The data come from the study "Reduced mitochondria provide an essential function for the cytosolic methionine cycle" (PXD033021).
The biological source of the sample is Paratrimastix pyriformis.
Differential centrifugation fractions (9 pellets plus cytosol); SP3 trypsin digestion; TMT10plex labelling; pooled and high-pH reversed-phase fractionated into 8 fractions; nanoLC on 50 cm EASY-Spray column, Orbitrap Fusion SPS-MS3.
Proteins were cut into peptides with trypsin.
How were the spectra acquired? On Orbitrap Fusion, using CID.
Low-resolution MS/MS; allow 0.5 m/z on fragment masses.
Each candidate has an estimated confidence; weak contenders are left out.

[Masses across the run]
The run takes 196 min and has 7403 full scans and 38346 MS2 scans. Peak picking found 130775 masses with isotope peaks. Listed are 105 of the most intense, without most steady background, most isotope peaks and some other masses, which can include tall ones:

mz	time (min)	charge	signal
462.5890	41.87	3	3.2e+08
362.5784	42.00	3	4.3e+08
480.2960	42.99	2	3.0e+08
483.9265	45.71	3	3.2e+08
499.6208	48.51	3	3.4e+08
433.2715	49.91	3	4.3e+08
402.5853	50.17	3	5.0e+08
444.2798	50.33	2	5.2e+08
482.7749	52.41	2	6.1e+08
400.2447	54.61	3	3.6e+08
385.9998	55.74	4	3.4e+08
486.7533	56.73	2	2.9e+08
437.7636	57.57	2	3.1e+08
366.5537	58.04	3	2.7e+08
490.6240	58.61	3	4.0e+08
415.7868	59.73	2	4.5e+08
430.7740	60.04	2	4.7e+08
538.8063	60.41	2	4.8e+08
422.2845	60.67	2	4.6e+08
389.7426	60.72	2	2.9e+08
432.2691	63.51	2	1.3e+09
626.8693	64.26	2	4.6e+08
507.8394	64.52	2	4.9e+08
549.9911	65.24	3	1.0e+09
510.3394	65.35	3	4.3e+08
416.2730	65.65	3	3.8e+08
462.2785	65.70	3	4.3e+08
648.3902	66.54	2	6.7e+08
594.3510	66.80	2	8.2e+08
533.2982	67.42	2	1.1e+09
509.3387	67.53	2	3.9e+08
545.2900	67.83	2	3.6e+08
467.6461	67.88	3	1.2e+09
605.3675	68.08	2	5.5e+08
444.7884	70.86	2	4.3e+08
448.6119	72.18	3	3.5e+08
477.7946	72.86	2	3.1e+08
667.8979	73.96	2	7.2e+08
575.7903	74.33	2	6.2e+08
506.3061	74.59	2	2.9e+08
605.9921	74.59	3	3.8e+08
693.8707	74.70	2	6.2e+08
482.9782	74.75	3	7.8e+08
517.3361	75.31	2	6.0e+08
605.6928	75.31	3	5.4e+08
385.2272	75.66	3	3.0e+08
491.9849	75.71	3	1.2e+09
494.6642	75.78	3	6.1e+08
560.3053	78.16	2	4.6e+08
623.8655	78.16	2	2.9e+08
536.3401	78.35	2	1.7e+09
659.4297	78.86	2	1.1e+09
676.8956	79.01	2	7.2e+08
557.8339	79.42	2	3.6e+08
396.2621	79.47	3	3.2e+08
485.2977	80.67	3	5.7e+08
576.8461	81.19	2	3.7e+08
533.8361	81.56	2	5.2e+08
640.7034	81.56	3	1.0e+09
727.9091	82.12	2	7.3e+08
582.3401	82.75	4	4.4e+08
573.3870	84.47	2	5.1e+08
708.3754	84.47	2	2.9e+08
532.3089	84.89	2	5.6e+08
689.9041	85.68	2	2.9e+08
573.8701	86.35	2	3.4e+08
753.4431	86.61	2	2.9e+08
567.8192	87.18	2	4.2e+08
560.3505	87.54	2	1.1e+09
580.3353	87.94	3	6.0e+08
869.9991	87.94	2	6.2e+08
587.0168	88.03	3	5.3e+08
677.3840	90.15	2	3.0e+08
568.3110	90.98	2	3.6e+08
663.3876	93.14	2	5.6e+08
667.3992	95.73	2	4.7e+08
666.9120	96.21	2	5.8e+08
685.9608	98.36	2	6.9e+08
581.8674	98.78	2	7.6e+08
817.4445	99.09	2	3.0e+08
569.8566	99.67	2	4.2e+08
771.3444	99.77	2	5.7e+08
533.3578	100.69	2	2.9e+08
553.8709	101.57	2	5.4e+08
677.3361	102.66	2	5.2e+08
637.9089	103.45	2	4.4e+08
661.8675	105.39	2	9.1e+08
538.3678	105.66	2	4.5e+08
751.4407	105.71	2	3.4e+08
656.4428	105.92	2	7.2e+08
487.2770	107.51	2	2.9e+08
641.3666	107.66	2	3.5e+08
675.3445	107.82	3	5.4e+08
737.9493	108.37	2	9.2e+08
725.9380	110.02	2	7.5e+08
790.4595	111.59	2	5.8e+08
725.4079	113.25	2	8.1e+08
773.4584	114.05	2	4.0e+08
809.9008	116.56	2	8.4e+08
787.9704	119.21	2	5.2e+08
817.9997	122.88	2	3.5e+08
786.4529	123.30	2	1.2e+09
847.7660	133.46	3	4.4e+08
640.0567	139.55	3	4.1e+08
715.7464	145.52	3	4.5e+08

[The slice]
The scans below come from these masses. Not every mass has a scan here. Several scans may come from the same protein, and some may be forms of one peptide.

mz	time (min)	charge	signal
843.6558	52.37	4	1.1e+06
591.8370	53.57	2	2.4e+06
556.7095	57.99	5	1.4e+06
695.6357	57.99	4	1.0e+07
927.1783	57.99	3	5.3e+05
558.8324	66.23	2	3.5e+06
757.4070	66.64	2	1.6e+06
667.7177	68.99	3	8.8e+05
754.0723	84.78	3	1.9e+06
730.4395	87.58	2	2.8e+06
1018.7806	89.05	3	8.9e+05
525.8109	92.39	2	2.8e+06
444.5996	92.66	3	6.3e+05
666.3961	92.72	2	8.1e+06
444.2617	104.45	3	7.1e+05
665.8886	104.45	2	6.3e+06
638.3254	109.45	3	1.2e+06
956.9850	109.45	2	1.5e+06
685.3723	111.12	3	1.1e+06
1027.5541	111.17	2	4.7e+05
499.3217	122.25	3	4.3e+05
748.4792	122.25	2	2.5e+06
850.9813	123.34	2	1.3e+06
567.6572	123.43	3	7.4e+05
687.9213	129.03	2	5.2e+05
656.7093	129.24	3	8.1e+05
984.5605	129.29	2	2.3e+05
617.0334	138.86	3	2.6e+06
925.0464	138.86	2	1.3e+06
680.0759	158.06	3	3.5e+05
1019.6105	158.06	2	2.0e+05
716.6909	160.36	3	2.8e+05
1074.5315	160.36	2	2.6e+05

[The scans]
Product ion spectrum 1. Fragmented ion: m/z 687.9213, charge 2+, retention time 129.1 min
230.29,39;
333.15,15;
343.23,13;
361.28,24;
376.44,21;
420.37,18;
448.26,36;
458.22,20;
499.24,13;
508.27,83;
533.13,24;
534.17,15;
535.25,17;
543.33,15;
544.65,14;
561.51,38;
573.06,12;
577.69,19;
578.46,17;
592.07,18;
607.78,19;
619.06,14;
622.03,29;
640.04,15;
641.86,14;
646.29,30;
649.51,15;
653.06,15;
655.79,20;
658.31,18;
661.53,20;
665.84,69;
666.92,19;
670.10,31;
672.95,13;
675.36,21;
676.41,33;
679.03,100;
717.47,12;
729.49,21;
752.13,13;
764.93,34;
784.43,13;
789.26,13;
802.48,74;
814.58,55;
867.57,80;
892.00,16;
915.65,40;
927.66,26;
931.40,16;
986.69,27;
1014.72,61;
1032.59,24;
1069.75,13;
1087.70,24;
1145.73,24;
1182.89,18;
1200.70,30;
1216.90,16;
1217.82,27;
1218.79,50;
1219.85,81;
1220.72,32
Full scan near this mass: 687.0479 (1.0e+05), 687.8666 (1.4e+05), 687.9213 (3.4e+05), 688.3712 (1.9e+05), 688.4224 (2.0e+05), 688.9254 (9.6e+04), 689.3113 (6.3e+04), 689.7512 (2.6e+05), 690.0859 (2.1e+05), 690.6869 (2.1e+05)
Possible peptides:
1. [TMT6plex]-MSIQLLATLR - secure
From: Hect e3 ubiquitin (PAPYR_5611, A0ABQ8UHC6)
Ions assigned: 361.28 b1 | 420.37 a2 | 448.26 b2 | 508.27 y9++ | 543.33 b3-H2O | 561.51 b3 | 661.53 a4 | 679.03 p-H2O++ | 784.43 b5-H2O | 802.48 b5 | 814.58 y7 | 915.65 b6 | 927.66 y8 | 986.69 b7 | 1014.72 y9 | 1069.75 b8-H2O | 1087.70 b8 | 1200.70 b9

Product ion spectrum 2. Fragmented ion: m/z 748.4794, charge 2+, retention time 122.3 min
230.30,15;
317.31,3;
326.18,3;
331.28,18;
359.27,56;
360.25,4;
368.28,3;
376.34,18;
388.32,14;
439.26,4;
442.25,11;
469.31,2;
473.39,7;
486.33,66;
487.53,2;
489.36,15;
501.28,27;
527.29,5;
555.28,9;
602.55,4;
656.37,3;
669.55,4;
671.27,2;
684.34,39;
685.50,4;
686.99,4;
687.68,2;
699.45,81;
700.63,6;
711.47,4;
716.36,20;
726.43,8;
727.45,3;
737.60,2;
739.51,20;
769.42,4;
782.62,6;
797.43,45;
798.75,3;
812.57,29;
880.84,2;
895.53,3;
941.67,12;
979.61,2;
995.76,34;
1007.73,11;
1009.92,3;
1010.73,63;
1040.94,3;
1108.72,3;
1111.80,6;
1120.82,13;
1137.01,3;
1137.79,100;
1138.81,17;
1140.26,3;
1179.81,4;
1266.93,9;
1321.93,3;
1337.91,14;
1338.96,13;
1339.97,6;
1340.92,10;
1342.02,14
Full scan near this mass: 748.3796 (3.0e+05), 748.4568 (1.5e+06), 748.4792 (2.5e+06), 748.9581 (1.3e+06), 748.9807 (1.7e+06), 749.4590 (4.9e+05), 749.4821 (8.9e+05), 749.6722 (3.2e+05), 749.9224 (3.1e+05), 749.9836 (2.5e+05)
Possible peptides:
1. [TMT6plex]-EPVELPILK[TMT6plex] - secure
From: Uncharacterized protein (PAPYR_4777, A0ABQ8UPI6)
Ions assigned: 331.28 a1 | 359.27 b1 | 360.25 b1 M+1 | 376.34 y1 | 439.26 b2-NH3 | 489.36 y2 | 527.29 a3 | 555.28 b3 | 602.55 y3 | 684.34 b4 | 685.50 b4 M+1 | 699.45 y4 | 700.63 y4 M+1 | 739.51 p-H2O++ | 797.43 b5 | 812.57 y5 | 941.67 y6 | 979.61 a7 | 1007.73 b7 | 1120.82 b8 | 1137.79 y8 | 1138.81 y8 M+1

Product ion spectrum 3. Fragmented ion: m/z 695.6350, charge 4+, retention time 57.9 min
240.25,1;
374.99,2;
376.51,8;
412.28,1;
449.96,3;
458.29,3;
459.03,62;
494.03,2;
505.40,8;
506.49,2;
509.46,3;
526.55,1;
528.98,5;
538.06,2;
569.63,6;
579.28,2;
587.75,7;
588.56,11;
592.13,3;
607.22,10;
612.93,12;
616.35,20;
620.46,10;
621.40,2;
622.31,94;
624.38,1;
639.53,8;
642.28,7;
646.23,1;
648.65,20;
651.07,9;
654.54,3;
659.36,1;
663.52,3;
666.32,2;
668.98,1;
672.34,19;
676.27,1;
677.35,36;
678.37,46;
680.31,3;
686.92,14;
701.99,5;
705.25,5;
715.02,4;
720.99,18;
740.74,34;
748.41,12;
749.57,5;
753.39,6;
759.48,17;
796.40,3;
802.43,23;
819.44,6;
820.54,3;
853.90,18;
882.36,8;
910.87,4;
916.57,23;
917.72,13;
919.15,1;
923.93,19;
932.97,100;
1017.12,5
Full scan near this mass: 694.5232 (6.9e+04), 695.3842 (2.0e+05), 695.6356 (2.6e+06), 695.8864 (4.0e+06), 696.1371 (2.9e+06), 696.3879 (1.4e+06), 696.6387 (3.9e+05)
Possible peptides:
1. [TMT6plex]-K[TMT6plex]RPAEAAPEAPEGTPAAGDEK[TMT6plex] - secure
From: Rna binding protein (PAPYR_7728, A0ABQ8UCA4)
Ions assigned: 376.51 y1 | 459.03 y7++ | 505.40 y2 | 506.49 y2 M+1 | 509.46 y8++ | 538.06 y9++ | 588.56 b13+++ | 592.13 b7++ | 620.46 y3 | 621.40 y3 M+1 | 622.31 b14+++ | 651.07 y11++ | 677.35 y4 | 678.37 b16+++ | 720.99 b18+++ | 740.74 b10++ | 748.41 y5 | 749.57 y5 M+1 | 759.48 b19+++ | 802.43 y6-NH3 or b20+++ | 819.44 y6 | 820.54 y6 M+1 | 853.90 b12++ | 882.36 b13++ | 916.57 y7 | 917.72 y7 M+1 | 923.93 b14-H2O++ or b14-NH3++ | 932.97 b14++

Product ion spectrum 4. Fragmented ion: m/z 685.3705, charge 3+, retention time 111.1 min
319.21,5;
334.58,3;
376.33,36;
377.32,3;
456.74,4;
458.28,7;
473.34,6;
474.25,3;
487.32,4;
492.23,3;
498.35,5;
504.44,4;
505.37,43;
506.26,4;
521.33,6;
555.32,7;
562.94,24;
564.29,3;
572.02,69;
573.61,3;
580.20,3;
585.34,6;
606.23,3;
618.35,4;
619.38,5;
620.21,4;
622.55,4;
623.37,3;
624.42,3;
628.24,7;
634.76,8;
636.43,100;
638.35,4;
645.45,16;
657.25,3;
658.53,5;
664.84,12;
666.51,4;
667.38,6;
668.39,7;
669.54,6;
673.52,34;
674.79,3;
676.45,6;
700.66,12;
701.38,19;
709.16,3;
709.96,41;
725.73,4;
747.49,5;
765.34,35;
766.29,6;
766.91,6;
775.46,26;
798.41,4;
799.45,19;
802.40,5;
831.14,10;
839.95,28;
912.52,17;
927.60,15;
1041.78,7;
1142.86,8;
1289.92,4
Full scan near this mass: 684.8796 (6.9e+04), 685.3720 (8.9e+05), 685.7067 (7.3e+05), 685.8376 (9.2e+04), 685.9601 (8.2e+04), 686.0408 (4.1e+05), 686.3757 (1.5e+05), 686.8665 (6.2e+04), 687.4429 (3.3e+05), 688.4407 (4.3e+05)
Possible peptides:
1. [TMT6plex]-QLNTLQNTFEMEK[TMT6plex] - secure
From: Dynein assembly factor 3 (PAPYR_8006, A0ABQ8UBP4)
Ions assigned: 376.33 y1 | 377.32 y1 M+1 | 456.74 y5++ | 487.32 y2-H2O | 505.37 y2 | 506.26 y2 M+1 | 521.33 b7++ | 562.94 b8-H2O++ | 564.29 y7++ | 572.02 b8++ | 585.34 b3 | 618.35 y3-H2O | 636.43 y3 | 645.45 b9++ | 668.39 b4-H2O | 709.96 b10++ | 747.49 y4-H2O | 765.34 y4 | 766.29 y4 M+1 | 775.46 b11++ | 799.45 b5 | 831.14 b12-H2O++ | 839.95 b12++ or y12-H2O++ | 912.52 y5 | 927.60 b6 | 1041.78 b7 | 1142.86 b8

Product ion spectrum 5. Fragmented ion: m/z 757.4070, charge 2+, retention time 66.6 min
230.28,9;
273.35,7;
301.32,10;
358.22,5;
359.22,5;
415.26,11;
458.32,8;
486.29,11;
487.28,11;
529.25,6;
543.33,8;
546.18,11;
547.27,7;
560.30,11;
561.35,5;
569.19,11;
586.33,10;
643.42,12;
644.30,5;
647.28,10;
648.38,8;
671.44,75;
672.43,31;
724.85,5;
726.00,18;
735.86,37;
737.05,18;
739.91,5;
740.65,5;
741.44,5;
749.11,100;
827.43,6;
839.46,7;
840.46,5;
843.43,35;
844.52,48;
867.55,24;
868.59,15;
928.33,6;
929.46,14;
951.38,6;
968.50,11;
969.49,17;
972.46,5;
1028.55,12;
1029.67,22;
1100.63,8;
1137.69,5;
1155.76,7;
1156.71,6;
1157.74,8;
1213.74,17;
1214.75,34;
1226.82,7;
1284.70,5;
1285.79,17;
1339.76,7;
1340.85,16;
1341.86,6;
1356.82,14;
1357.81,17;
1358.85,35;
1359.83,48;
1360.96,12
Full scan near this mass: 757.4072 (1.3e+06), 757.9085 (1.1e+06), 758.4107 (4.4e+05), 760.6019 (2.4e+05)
Possible peptides:
1. [TMT6plex]-AGGAGQPVTWANR - secure
From: Hect e3 ubiquitin (PAPYR_5611, A0ABQ8UHC6)
Ions assigned: 273.35 a1 | 301.32 b1 | 358.22 b2 | 415.26 b3 | 458.32 a4 | 486.29 b4 | 529.25 y4-NH3 | 543.33 b5 | 546.18 y4 | 643.42 a6 | 647.28 y5 | 671.44 b6 | 672.43 b6 M+1 | 839.46 a8 | 843.43 y7 | 867.55 b8 | 868.59 b8 M+1 | 968.50 b9 | 1028.55 y9 | 1137.69 b10-NH3 | 1213.74 y12 | 1339.76 b12

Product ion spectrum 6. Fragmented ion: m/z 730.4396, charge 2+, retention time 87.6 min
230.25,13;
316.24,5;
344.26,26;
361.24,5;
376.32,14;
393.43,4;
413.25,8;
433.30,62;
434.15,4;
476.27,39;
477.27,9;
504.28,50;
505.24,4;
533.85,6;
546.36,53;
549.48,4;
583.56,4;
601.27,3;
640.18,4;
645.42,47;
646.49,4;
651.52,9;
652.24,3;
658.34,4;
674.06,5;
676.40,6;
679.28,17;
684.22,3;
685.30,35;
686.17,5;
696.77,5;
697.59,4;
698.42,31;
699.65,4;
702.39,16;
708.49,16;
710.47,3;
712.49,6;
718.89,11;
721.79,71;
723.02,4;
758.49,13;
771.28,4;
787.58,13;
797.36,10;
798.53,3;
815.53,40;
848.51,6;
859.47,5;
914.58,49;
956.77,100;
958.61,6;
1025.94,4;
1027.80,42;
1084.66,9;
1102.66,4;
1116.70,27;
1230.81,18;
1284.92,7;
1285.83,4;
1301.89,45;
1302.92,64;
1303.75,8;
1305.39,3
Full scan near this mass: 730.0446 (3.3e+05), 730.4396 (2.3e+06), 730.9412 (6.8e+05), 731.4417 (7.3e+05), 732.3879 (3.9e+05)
Possible peptides:
1. [TMT6plex]-NC[Carbamidomethyl]PTIVIGK[TMT6plex] - secure
From: lipoate--protein ligase (PAPYR_4362, A0ABQ8UK84)
Ions assigned: 316.24 a1 | 344.26 b1 | 376.32 y1 | 433.30 y2 | 434.15 y2 M+1 | 476.27 a2 | 504.28 b2 | 505.24 b2 M+1 | 546.36 y3 | 601.27 b3 | 645.42 y4 | 646.49 y4 M+1 | 702.39 b4 | 721.79 p-H2O++ | 758.49 y5 | 797.36 b5-H2O | 815.53 b5 | 859.47 y6 | 914.58 b6 | 956.77 y7 | 1084.66 b8 | 1116.70 y8

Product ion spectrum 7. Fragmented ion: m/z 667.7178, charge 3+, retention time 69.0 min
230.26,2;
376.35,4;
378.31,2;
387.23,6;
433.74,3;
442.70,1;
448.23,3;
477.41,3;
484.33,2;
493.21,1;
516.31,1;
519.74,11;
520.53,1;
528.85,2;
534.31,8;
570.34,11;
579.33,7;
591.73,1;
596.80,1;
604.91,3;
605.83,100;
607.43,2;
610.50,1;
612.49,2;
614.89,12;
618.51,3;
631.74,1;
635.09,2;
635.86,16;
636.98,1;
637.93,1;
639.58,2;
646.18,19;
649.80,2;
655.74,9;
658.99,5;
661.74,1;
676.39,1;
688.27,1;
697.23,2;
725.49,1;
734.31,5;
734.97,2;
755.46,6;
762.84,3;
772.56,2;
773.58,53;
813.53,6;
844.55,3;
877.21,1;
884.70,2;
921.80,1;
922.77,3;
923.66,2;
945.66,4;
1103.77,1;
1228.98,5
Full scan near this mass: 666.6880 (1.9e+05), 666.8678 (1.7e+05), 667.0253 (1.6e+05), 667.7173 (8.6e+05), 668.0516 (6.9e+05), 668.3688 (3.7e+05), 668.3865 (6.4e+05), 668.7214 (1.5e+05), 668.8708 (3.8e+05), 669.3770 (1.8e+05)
Possible peptides:
1. [TMT6plex]-AAPATATATATAPAAGTK[TMT6plex] - secure
From: Rna binding protein (PAPYR_7728, A0ABQ8UCA4)
Ions assigned: 376.35 y1 | 387.23 y6++ | 477.41 y2 | 519.74 b10-H2O++ | 528.85 b10++ | 534.31 y3 | 570.34 b11-H2O++ | 579.33 b11++ | 605.83 b12-H2O++ | 614.89 b12++ | 755.46 y6-H2O | 773.58 y6 | 813.53 b7 | 844.55 y7 | 945.66 y8

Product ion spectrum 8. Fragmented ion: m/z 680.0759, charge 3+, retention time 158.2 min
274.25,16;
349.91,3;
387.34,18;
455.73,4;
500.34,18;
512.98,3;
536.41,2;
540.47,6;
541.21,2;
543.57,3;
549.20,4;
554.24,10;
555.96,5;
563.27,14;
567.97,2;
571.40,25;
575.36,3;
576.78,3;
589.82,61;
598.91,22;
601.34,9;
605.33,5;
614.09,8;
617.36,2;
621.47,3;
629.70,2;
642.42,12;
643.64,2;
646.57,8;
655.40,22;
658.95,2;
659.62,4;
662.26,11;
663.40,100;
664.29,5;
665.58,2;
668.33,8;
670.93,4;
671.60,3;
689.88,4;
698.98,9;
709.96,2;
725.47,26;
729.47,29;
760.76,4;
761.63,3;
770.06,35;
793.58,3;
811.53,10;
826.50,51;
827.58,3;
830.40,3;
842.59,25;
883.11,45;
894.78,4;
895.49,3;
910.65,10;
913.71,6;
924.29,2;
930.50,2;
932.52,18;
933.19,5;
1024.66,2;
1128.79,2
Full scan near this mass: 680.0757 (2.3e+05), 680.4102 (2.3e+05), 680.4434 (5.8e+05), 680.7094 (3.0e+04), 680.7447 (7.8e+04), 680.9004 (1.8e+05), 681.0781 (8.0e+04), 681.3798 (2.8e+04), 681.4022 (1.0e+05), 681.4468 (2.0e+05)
Possible peptides:
1. [TMT6plex]-EEIPIVNTALSAAILVR - secure
From: EF-hand domain-containing protein (PAPYR_11849, A0ABQ8U2Y1)
Ions assigned: 274.25 y2 | 387.34 y3 | 500.34 y4 | 563.27 b8++ | 571.40 y5 | 589.82 b9-H2O++ | 598.91 b9++ | 601.34 b3 | 642.42 y6 | 655.40 b10++ | 670.93 y13++ | 698.98 b11++ | 725.47 b12-H2O++ | 729.47 y7 | 770.06 b13++ | 793.58 b5-H2O | 811.53 b5 | 826.50 b14++ | 842.59 y8 | 883.11 b15++ | 910.65 b6 | 913.71 y9 | 932.52 b16++ | 1024.66 b7 | 1128.79 y11

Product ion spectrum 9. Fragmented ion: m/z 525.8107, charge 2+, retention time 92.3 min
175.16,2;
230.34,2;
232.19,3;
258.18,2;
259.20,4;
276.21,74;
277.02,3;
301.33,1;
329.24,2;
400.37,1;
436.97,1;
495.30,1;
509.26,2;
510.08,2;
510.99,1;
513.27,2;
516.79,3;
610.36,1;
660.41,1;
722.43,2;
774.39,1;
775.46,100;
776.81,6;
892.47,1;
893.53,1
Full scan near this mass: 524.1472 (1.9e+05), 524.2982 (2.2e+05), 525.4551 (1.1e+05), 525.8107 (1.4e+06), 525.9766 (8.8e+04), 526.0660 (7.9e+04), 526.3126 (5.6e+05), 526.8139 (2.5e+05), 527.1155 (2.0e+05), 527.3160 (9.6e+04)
Possible peptides:
1. [TMT6plex]-VALFDTR - secure
From: CN hydrolase domain-containing protein (PAPYR_8887, A0ABQ8U9Q8)
Ions assigned: 175.16 y1 | 259.20 y2-NH3 | 276.21 y2 | 329.24 b1 | 513.27 b3 | 516.79 p-H2O++ | 660.41 b4 | 775.46 b5

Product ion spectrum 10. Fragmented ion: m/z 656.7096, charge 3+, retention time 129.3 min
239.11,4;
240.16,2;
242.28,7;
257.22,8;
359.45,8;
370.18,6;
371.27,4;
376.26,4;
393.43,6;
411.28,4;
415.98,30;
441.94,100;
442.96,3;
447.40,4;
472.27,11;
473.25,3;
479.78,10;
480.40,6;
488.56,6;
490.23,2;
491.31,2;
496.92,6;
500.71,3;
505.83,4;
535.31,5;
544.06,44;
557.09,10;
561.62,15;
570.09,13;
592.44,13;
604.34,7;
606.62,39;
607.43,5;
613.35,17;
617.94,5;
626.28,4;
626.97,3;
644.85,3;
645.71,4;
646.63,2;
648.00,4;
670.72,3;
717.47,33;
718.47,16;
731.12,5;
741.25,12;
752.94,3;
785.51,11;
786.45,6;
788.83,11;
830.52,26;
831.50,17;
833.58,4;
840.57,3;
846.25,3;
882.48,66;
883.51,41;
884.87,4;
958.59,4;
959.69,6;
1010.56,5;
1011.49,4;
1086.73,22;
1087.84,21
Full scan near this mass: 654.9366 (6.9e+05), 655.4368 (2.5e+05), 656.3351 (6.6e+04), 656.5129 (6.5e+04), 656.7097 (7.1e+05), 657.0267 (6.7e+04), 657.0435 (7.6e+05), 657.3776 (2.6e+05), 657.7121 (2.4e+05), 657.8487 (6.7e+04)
Possible peptides:
1. [TMT6plex]-FNLLLQQPPTDPTVR - secure
From: General transcriptional corepressor trfA (PAPYR_2275, A0ABQ8UPZ8)
Ions assigned: 257.22 y2-NH3 | 393.43 y7++ | 415.98 b5++ | 441.94 y8++ | 472.27 y4 | 479.78 b6++ | 491.31 b2 | 505.83 y9++ | 544.06 b7++ | 570.09 y10++ | 592.44 b8++ | 604.34 b3 | 626.28 y11++ | 717.47 b4 | 718.47 b4 M+1 | 785.51 y7 | 786.45 y7 M+1 | 830.52 b5 | 831.50 b5 M+1 | 882.48 y8 | 883.51 y8 M+1 | 958.59 b6 | 1010.56 y9 | 1086.73 b7

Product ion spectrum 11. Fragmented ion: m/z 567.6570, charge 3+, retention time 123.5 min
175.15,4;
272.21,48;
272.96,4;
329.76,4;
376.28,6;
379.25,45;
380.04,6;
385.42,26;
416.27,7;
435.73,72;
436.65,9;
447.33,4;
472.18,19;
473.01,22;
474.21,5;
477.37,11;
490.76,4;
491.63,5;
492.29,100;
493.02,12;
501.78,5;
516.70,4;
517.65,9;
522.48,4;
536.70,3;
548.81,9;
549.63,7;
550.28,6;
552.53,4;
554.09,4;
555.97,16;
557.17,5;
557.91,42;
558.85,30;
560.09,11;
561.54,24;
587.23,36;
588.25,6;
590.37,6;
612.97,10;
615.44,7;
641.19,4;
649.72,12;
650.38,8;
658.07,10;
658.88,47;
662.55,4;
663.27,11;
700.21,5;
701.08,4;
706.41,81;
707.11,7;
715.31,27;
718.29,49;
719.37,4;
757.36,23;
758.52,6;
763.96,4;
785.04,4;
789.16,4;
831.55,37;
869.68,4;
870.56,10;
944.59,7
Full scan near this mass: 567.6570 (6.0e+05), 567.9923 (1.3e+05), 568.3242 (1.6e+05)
Possible peptides:
1. [TMT6plex]-SAAAQVILMDSLPR - secure
From: EF-hand domain-containing protein (PAPYR_11849, A0ABQ8U2Y1)
Ions assigned: 175.15 y1 | 272.21 y2 | 379.25 b6++ | 385.42 y3 | 416.27 y7++ | 435.73 b7++ | 472.18 y4 | 473.01 y8++ | 492.29 b8++ | 522.48 y9++ | 548.81 b9-H2O++ | 557.91 b9++ | 561.54 p-H2O+++ | 587.23 y5 | 588.25 y5 M+1 | 612.97 y11-H2O++ | 615.44 b10++ | 649.72 b11-H2O++ | 658.88 b11++ | 700.21 y6-H2O | 706.41 b12-H2O++ | 715.31 b12++ | 718.29 y6 | 719.37 y6 M+1 | 757.36 b6 | 758.52 b6 M+1 | 763.96 b13++ | 831.55 y7 | 870.56 b7 | 944.59 y8

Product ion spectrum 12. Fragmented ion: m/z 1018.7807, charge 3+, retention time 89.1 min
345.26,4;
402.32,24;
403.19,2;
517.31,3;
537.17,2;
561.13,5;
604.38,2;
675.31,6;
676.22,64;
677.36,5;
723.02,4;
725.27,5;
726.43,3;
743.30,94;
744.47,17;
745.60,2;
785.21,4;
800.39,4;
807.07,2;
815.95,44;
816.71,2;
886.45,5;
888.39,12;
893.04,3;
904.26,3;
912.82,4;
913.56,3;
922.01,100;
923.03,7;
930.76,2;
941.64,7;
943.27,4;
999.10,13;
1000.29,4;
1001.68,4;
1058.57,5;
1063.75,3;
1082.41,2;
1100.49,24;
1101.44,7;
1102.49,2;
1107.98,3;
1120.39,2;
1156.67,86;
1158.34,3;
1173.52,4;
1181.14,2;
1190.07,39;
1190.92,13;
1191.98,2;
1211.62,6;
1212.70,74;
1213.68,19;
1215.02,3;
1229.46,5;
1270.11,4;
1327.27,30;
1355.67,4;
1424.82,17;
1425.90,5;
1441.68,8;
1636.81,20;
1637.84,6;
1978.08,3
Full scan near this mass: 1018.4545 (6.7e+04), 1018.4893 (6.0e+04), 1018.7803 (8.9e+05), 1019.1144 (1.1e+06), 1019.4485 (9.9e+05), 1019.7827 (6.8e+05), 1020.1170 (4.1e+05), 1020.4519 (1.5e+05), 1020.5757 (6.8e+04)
Possible peptides:
1. [TMT6plex]-DSEDPLGGPDPDGERDDEADPEDGGLR - secure
From: Hect e3 ubiquitin (PAPYR_5611, A0ABQ8UHC6)
Ions assigned: 402.32 y4 | 403.19 y4 M+1 | 517.31 y5 | 676.22 b4 | 677.36 b4 M+1 | 723.02 y13++ | 743.30 y7 | 744.47 y7 M+1 | 807.07 y15-H2O++ | 815.95 y15++ | 886.45 b6 | 904.26 y26+++ | 922.01 y17++ | 941.64 b16++ | 999.10 b17++ | 1058.57 y10 | 1063.75 b18++ | 1156.67 b20++ | 1173.52 y11 | 1181.14 y23-H2O++ | 1190.07 y23++ | 1212.70 b10 | 1213.68 b10 M+1 | 1327.27 b23++ | 1424.82 b12 | 1425.90 b12 M+1

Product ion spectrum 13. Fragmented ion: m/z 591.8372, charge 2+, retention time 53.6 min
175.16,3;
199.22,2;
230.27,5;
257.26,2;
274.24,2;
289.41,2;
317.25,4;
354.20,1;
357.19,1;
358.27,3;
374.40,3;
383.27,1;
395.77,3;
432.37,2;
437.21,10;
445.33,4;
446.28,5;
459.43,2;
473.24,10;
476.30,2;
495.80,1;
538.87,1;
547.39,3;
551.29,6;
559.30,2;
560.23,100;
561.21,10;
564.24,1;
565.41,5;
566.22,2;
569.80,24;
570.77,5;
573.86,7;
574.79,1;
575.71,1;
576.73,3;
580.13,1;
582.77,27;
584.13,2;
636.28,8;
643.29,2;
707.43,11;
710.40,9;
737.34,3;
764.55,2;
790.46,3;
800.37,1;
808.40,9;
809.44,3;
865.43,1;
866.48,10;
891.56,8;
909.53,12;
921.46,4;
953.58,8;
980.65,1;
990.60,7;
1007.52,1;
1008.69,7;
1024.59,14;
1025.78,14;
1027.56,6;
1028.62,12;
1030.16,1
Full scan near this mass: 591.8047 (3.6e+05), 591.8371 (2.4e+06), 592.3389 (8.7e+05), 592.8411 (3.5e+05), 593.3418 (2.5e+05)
Possible peptides:
1. [TMT6plex]-SGVYATTVR - secure
From: Uncharacterized protein (PAPYR_4777, A0ABQ8UPI6)
Ions assigned: 175.16 y1 | 257.26 y2-NH3 | 274.24 y2 | 317.25 b1 | 358.27 y3-NH3 | 445.33 a3 | 473.24 b3 | 547.39 y5 | 582.77 p-H2O++ | 636.28 b4 | 707.43 b5 | 710.40 y6 | 790.46 b6-H2O | 808.40 b6 | 866.48 y8 | 891.56 b7-H2O | 909.53 b7 | 990.60 b8-H2O | 1008.69 b8

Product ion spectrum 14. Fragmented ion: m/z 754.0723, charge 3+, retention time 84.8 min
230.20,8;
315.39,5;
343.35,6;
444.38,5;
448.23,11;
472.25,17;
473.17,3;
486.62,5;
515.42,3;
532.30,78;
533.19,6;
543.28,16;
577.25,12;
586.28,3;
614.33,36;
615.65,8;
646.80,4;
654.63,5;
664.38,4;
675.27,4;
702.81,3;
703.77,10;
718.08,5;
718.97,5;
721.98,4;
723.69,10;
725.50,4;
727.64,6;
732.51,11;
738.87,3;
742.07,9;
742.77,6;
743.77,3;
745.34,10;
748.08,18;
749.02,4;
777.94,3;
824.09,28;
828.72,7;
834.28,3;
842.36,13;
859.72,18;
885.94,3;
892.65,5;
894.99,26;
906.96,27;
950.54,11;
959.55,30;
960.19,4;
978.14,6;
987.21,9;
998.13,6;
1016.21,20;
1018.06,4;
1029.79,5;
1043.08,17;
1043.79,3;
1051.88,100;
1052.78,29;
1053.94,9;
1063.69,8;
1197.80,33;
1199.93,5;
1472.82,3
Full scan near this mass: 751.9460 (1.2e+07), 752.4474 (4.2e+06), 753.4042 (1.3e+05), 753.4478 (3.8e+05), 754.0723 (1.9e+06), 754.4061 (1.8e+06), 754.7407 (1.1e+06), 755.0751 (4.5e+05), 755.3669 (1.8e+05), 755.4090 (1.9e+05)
Possible peptides:
1. [TMT6plex]-LEAAPLSGNDK[TMT6plex]EEC[Carbamidomethyl]LR - secure
From: lipoate--protein ligase (PAPYR_4362, A0ABQ8UK84)
Ions assigned: 343.35 b1 | 448.23 y3 | 472.25 b2 | 473.17 b2 M+1 | 532.30 y6++ | 543.28 b3 | 577.25 y4 | 614.33 b4 | 646.80 y8++ | 675.27 y9++ | 718.97 y10++ | 748.08 p-H2O+++ | 777.94 b11++ | 824.09 y12++ | 842.36 b12++ | 859.72 y13++ | 885.94 y14-H2O++ | 894.99 y14++ | 906.96 b13++ | 950.54 b8-H2O or y15-H2O++ | 959.55 y15++ | 978.14 b14-H2O++ | 987.21 b14++ | 1043.79 b15++

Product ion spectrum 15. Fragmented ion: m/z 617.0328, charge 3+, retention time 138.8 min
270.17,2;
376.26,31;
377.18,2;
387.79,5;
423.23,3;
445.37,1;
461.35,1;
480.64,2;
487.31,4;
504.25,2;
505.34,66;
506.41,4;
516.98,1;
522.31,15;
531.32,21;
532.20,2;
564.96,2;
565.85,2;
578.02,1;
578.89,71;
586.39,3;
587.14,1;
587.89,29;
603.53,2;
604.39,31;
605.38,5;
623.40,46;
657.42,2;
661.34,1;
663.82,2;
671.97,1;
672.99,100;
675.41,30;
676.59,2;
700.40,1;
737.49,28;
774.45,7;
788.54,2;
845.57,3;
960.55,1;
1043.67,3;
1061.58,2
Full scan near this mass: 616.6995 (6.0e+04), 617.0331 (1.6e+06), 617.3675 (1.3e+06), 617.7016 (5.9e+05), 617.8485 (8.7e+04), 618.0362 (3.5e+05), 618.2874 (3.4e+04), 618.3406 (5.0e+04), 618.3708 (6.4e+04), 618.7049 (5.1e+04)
Possible peptides:
1. [TMT6plex]-NFLAVADTLAVEK[TMT6plex] - secure
From: Acid phosphatase (PAPYR_5979, A0ABQ8UIP0)
Ions assigned: 376.26 y1 | 377.18 y1 M+1 | 387.79 b5++ | 423.23 b6++ | 487.31 y2-H2O | 505.34 y2 | 506.41 y2 M+1 | 522.31 b8-H2O++ | 531.32 b8++ | 578.89 b9-H2O++ or y9-H2O++ | 587.89 y9++ or b9++ | 604.39 y3 or b3 | 623.40 y10++ or b10++ | 672.99 b11++ | 675.41 y4 or b4 | 737.49 b12++ | 774.45 b5 | 845.57 b6 | 960.55 b7 | 1043.67 b8-H2O | 1061.58 b8

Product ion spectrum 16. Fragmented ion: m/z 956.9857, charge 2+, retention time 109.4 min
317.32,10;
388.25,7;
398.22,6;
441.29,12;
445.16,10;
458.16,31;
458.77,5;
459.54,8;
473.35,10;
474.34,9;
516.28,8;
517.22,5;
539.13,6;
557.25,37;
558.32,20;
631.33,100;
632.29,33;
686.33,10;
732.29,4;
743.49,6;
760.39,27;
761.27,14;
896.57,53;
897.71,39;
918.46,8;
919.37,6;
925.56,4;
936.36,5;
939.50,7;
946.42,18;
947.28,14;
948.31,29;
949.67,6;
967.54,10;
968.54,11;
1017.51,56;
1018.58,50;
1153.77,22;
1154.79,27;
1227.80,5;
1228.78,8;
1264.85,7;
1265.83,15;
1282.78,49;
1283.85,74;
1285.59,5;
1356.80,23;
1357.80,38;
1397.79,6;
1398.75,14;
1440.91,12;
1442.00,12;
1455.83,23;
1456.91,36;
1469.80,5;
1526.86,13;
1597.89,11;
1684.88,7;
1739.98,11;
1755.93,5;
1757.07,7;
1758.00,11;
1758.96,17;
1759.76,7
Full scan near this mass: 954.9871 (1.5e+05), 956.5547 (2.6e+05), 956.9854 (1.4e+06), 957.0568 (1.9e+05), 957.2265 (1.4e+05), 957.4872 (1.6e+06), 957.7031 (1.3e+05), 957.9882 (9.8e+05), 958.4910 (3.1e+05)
Possible peptides:
1. [TMT6plex]-SAGADEWAPIEVPGER - secure
From: Hect e3 ubiquitin (PAPYR_5611, A0ABQ8UHC6)
Ions assigned: 317.32 b1 | 388.25 b2 | 441.29 y4-NH3 | 445.16 b3 | 458.16 y4 | 516.28 b4 | 539.13 y5-H2O | 557.25 y5 | 631.33 b5 | 632.29 b5 M+1 | 686.33 y6 | 732.29 a6 | 760.39 b6 | 761.27 b6 M+1 | 896.57 y8 | 897.71 y8 M+1 | 918.46 a7 | 946.42 b7 | 948.31 p-H2O++ | 949.67 y9-H2O | 967.54 y9 | 1017.51 b8 | 1153.77 y10 | 1227.80 b10 | 1264.85 y11-H2O | 1282.78 y11 | 1356.80 b11 | 1397.79 y12 | 1455.83 b12

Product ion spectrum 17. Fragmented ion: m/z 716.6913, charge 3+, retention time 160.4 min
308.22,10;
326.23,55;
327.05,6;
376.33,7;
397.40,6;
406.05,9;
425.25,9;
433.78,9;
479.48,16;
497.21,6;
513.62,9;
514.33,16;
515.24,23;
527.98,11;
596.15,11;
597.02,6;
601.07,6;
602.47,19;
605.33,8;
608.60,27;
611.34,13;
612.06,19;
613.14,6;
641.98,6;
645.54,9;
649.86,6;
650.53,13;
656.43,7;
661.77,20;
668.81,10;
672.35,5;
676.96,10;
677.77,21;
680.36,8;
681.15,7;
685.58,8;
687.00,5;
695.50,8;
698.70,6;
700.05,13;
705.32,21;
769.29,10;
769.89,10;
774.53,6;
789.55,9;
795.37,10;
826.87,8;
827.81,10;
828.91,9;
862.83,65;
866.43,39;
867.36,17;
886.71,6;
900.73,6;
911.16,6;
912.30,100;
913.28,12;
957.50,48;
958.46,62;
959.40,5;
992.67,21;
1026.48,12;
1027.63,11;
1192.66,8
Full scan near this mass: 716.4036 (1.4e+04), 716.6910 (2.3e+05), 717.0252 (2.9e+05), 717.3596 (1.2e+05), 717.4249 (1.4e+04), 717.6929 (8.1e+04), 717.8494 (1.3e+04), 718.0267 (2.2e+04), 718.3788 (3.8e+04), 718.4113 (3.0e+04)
Possible peptides:
1. [TMT6plex]-ITAPSEEPPAMAIDAVC[Carbamidomethyl]F - probable
From: EF-hand domain-containing protein (PAPYR_11849, A0ABQ8U2Y1)
Ions assigned: 326.23 y2 | 425.25 y3 | 515.24 b3 | 611.34 y5 | 612.06 b10++ | 677.77 b11++ | 769.89 b13++ | 795.37 y7 | 826.87 b14++ | 862.83 b15++ | 912.30 b16++ | 957.50 b7

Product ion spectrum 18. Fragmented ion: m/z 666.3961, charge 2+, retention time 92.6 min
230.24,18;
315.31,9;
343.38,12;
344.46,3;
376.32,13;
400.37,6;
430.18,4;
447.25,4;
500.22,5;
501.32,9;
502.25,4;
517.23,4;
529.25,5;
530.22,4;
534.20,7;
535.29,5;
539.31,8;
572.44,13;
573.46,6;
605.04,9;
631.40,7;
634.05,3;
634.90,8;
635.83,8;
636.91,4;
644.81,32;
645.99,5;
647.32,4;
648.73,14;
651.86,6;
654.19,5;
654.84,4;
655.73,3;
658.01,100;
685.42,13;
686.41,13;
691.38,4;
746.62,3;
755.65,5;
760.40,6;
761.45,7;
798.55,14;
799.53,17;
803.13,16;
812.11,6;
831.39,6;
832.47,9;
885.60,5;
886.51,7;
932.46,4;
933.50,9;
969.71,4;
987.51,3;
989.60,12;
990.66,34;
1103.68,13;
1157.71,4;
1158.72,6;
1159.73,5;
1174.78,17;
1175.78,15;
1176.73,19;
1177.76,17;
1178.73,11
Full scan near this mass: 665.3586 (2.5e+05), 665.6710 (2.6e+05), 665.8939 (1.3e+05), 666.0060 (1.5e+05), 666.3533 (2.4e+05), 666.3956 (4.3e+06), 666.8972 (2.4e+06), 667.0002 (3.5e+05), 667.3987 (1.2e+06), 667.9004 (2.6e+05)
Possible peptides:
1. [TMT6plex]-LGTALLSTGNR - secure
From: EF-hand domain-containing protein (PAPYR_11849, A0ABQ8U2Y1)
Ions assigned: 315.31 a1 | 343.38 b1 | 400.37 b2 | 430.18 y4-NH3 | 447.25 y4 | 501.32 b3 | 502.25 b3 M+1 | 517.23 y5-NH3 | 534.20 y5 | 572.44 b4 | 573.46 b4 M+1 | 647.32 y6 | 685.42 b5 | 760.40 y7 | 798.55 b6 | 885.60 b7 | 932.46 y9 | 989.60 y10 | 1157.71 b10

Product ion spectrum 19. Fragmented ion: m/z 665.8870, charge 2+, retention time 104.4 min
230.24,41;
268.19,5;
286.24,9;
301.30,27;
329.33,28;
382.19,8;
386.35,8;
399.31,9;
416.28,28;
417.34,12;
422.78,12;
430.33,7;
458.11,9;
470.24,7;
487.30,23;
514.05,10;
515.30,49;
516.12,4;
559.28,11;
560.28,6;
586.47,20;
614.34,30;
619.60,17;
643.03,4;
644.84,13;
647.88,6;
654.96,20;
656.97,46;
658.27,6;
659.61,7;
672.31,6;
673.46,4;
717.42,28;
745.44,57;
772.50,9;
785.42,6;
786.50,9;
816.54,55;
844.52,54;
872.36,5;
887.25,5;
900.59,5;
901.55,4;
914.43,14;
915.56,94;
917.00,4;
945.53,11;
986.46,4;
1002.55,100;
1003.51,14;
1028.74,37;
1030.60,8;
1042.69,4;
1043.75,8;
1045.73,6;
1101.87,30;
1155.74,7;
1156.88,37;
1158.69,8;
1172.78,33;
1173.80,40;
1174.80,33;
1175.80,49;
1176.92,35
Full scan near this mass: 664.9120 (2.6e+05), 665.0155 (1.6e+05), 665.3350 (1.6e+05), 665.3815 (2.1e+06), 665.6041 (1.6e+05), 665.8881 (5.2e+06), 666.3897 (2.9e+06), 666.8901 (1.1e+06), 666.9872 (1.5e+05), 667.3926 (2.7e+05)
Possible peptides:
1. [TMT6plex]-VGEVMVALQR - secure
From: EF-hand domain-containing protein (PAPYR_11849, A0ABQ8U2Y1)
Ions assigned: 286.24 y2-NH3 | 301.30 a1 | 329.33 b1 | 386.35 b2 | 399.31 y3-NH3 | 416.28 y3 | 470.24 y4-NH3 | 487.30 y4 or a3 | 515.30 b3 | 516.12 b3 M+1 | 586.47 y5 | 614.34 b4 | 656.97 p-H2O++ | 717.42 y6 | 745.44 b5 | 816.54 y7 | 844.52 b6 | 915.56 b7 | 945.53 y8 | 1002.55 y9 | 1003.51 y9 M+1 | 1028.74 b8

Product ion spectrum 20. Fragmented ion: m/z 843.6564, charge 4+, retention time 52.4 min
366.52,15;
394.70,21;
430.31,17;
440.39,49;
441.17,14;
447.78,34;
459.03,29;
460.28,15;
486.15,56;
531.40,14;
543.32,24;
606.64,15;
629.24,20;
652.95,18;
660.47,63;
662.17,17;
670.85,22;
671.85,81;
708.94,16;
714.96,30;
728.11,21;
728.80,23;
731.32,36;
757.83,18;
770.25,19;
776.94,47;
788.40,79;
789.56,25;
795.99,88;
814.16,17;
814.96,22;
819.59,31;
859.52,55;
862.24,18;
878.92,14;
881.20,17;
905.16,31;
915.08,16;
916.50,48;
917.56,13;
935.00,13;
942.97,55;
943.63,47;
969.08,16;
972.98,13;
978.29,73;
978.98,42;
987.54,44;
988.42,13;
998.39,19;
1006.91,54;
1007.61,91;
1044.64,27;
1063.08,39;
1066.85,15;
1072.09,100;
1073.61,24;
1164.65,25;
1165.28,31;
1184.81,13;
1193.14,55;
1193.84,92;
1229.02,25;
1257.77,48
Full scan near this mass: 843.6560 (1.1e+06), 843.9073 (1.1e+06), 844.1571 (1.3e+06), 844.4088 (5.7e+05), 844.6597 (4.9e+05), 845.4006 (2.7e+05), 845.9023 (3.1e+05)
Possible peptides:
1. [TMT6plex]-TEAEAGAGAGGEEGAGAEGDDEK[TMT6plex]EREPPAR - secure
From: Rna binding protein (PAPYR_7728, A0ABQ8UCA4)
Ions assigned: 440.39 y4 | 460.28 b2 | 531.40 b3 | 606.64 y8++ | 629.24 y15+++ | 652.95 y16+++ | 660.47 b4 | 671.85 y17+++ | 714.96 y18+++ | 731.32 b5 | 757.83 y19+++ | 776.94 y20+++ | 788.40 b6 | 789.56 b6 M+1 | 795.99 y21+++ | 819.59 y22+++ | 859.52 b7 | 862.24 y24+++ | 881.20 y25+++ | 905.16 y26+++ | 916.50 b8 | 917.56 b8 M+1 | 942.97 y15++ | 978.98 y16++ | 987.54 b9 | 988.42 b9 M+1 | 1006.91 y17++ | 1044.64 b10 | 1066.85 b29+++ | 1073.61 a11 | 1164.65 y20++ | 1193.14 y21++ | 1229.02 y22++

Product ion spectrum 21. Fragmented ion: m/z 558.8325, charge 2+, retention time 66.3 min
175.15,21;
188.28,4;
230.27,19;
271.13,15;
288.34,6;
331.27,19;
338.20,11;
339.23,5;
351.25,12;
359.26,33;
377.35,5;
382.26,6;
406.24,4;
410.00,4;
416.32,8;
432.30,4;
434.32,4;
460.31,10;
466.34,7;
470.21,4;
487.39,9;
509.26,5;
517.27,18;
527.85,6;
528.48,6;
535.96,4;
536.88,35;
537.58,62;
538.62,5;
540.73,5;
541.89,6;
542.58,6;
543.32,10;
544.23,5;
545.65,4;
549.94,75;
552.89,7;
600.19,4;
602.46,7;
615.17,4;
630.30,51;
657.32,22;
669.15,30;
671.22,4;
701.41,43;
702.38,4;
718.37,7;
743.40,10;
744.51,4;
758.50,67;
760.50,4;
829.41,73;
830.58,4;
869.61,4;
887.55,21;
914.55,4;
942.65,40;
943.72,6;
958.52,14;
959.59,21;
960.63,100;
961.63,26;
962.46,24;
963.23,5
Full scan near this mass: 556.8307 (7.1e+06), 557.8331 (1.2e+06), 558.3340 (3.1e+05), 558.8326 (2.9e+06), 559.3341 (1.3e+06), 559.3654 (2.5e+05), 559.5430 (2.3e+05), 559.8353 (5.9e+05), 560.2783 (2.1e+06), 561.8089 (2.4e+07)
Possible peptides:
1. [TMT6plex]-ETGLAQLR - secure
From: Dynein assembly factor 3 (PAPYR_8006, A0ABQ8UBP4)
Ions assigned: 175.15 y1 | 271.13 y2-NH3 | 288.34 y2 | 331.27 a1 | 359.26 b1 | 416.32 y3 | 432.30 a2 | 460.31 b2 | 470.21 y4-NH3 | 487.39 y4 | 517.27 b3 | 549.94 p-H2O++ | 630.30 b4 | 657.32 y6 | 701.41 b5 | 702.38 b5 M+1 | 758.50 y7 | 829.41 b6 | 830.58 b6 M+1 | 914.55 a7 | 942.65 b7 | 943.72 b7 M+1

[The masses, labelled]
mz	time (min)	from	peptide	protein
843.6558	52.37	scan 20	[TMT6plex]-TEAEAGAGAGGEEGAGAEGDDEK[TMT6plex]EREPPAR	Rna binding protein (A0ABQ8UCA4)
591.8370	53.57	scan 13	[TMT6plex]-SGVYATTVR	Uncharacterized protein (A0ABQ8UPI6)
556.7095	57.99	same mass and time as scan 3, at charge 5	[TMT6plex]-K[TMT6plex]RPAEAAPEAPEGTPAAGDEK[TMT6plex]	Rna binding protein (A0ABQ8UCA4)
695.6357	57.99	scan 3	[TMT6plex]-K[TMT6plex]RPAEAAPEAPEGTPAAGDEK[TMT6plex]	Rna binding protein (A0ABQ8UCA4)
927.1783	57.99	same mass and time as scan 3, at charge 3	[TMT6plex]-K[TMT6plex]RPAEAAPEAPEGTPAAGDEK[TMT6plex]	Rna binding protein (A0ABQ8UCA4)
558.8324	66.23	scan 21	[TMT6plex]-ETGLAQLR	Dynein assembly factor 3 (A0ABQ8UBP4)
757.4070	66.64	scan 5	[TMT6plex]-AGGAGQPVTWANR	Hect e3 ubiquitin (A0ABQ8UHC6)
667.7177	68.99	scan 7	[TMT6plex]-AAPATATATATAPAAGTK[TMT6plex]	Rna binding protein (A0ABQ8UCA4)
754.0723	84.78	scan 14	[TMT6plex]-LEAAPLSGNDK[TMT6plex]EEC[Carbamidomethyl]LR	lipoate--protein ligase (A0ABQ8UK84)
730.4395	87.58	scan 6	[TMT6plex]-NC[Carbamidomethyl]PTIVIGK[TMT6plex]	lipoate--protein ligase (A0ABQ8UK84)
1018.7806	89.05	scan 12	[TMT6plex]-DSEDPLGGPDPDGERDDEADPEDGGLR	Hect e3 ubiquitin (A0ABQ8UHC6)
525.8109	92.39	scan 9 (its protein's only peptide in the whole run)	[TMT6plex]-VALFDTR	CN hydrolase domain-containing protein (A0ABQ8U9Q8) (rests on one peptide)
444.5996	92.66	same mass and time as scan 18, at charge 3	[TMT6plex]-LGTALLSTGNR	EF-hand domain-containing protein (A0ABQ8U2Y1)
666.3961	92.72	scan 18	[TMT6plex]-LGTALLSTGNR	EF-hand domain-containing protein (A0ABQ8U2Y1)
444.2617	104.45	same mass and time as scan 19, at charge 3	[TMT6plex]-VGEVMVALQR	EF-hand domain-containing protein (A0ABQ8U2Y1)
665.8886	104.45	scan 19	[TMT6plex]-VGEVMVALQR	EF-hand domain-containing protein (A0ABQ8U2Y1)
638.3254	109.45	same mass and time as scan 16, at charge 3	[TMT6plex]-SAGADEWAPIEVPGER	Hect e3 ubiquitin (A0ABQ8UHC6)
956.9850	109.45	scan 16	[TMT6plex]-SAGADEWAPIEVPGER	Hect e3 ubiquitin (A0ABQ8UHC6)
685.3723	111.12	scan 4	[TMT6plex]-QLNTLQNTFEMEK[TMT6plex]	Dynein assembly factor 3 (A0ABQ8UBP4)
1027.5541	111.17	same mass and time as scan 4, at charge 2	[TMT6plex]-QLNTLQNTFEMEK[TMT6plex]	Dynein assembly factor 3 (A0ABQ8UBP4)
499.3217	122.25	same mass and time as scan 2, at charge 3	[TMT6plex]-EPVELPILK[TMT6plex]	Uncharacterized protein (A0ABQ8UPI6)
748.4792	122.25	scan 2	[TMT6plex]-EPVELPILK[TMT6plex]	Uncharacterized protein (A0ABQ8UPI6)
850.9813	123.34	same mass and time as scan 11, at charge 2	[TMT6plex]-SAAAQVILMDSLPR	EF-hand domain-containing protein (A0ABQ8U2Y1)
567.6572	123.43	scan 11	[TMT6plex]-SAAAQVILMDSLPR	EF-hand domain-containing protein (A0ABQ8U2Y1)
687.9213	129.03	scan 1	[TMT6plex]-MSIQLLATLR	Hect e3 ubiquitin (A0ABQ8UHC6)
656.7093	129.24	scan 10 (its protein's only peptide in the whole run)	[TMT6plex]-FNLLLQQPPTDPTVR	General transcriptional corepressor trfA (A0ABQ8UPZ8) (rests on one peptide)
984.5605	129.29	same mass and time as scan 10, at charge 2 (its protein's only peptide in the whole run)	[TMT6plex]-FNLLLQQPPTDPTVR	General transcriptional corepressor trfA (A0ABQ8UPZ8) (rests on one peptide)
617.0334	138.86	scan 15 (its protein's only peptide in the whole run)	[TMT6plex]-NFLAVADTLAVEK[TMT6plex]	Acid phosphatase (A0ABQ8UIP0) (rests on one peptide)
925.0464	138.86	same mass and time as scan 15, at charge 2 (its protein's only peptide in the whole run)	[TMT6plex]-NFLAVADTLAVEK[TMT6plex]	Acid phosphatase (A0ABQ8UIP0) (rests on one peptide)
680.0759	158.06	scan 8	[TMT6plex]-EEIPIVNTALSAAILVR	EF-hand domain-containing protein (A0ABQ8U2Y1)
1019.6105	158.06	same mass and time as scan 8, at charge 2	[TMT6plex]-EEIPIVNTALSAAILVR	EF-hand domain-containing protein (A0ABQ8U2Y1)
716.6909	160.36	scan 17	[TMT6plex]-ITAPSEEPPAMAIDAVC[Carbamidomethyl]F	EF-hand domain-containing protein (A0ABQ8U2Y1)
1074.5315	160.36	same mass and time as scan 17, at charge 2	[TMT6plex]-ITAPSEEPPAMAIDAVC[Carbamidomethyl]F	EF-hand domain-containing protein (A0ABQ8U2Y1)

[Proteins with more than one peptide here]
- Scans 1, 5, 12 and 16: 4 peptides of Hect e3 ubiquitin (PAPYR_5611, A0ABQ8UHC6). These scans cover residues 2876-2891, 3440-3449, 3483-3495 and 3716-3742 of its 3787 residues.
- Scans 2 and 13: 2 peptides of Uncharacterized protein (PAPYR_4777, A0ABQ8UPI6). These scans cover residues 556-564 and 892-900 of its 916 residues.
- Scans 3, 7 and 20: 3 peptides of Rna binding protein (PAPYR_7728, A0ABQ8UCA4). These scans cover residues 5-25, 215-244 and 261-278 of its 328 residues.
- Scans 4 and 21: 2 peptides of Dynein assembly factor 3 (PAPYR_8006, A0ABQ8UBP4). These scans cover residues 671-683 and 716-723 of its 789 residues.
- Scans 6 and 14: 2 peptides of lipoate--protein ligase (PAPYR_4362, A0ABQ8UK84). These scans cover residues 106-114 and 400-415 of its 432 residues.
- Scans 8, 11, 17, 18 and 19: 5 peptides of EF-hand domain-containing protein (PAPYR_11849, A0ABQ8U2Y1). These scans cover residues 139-155, 204-221, 240-249, 374-387 and 396-406 of its 446 residues.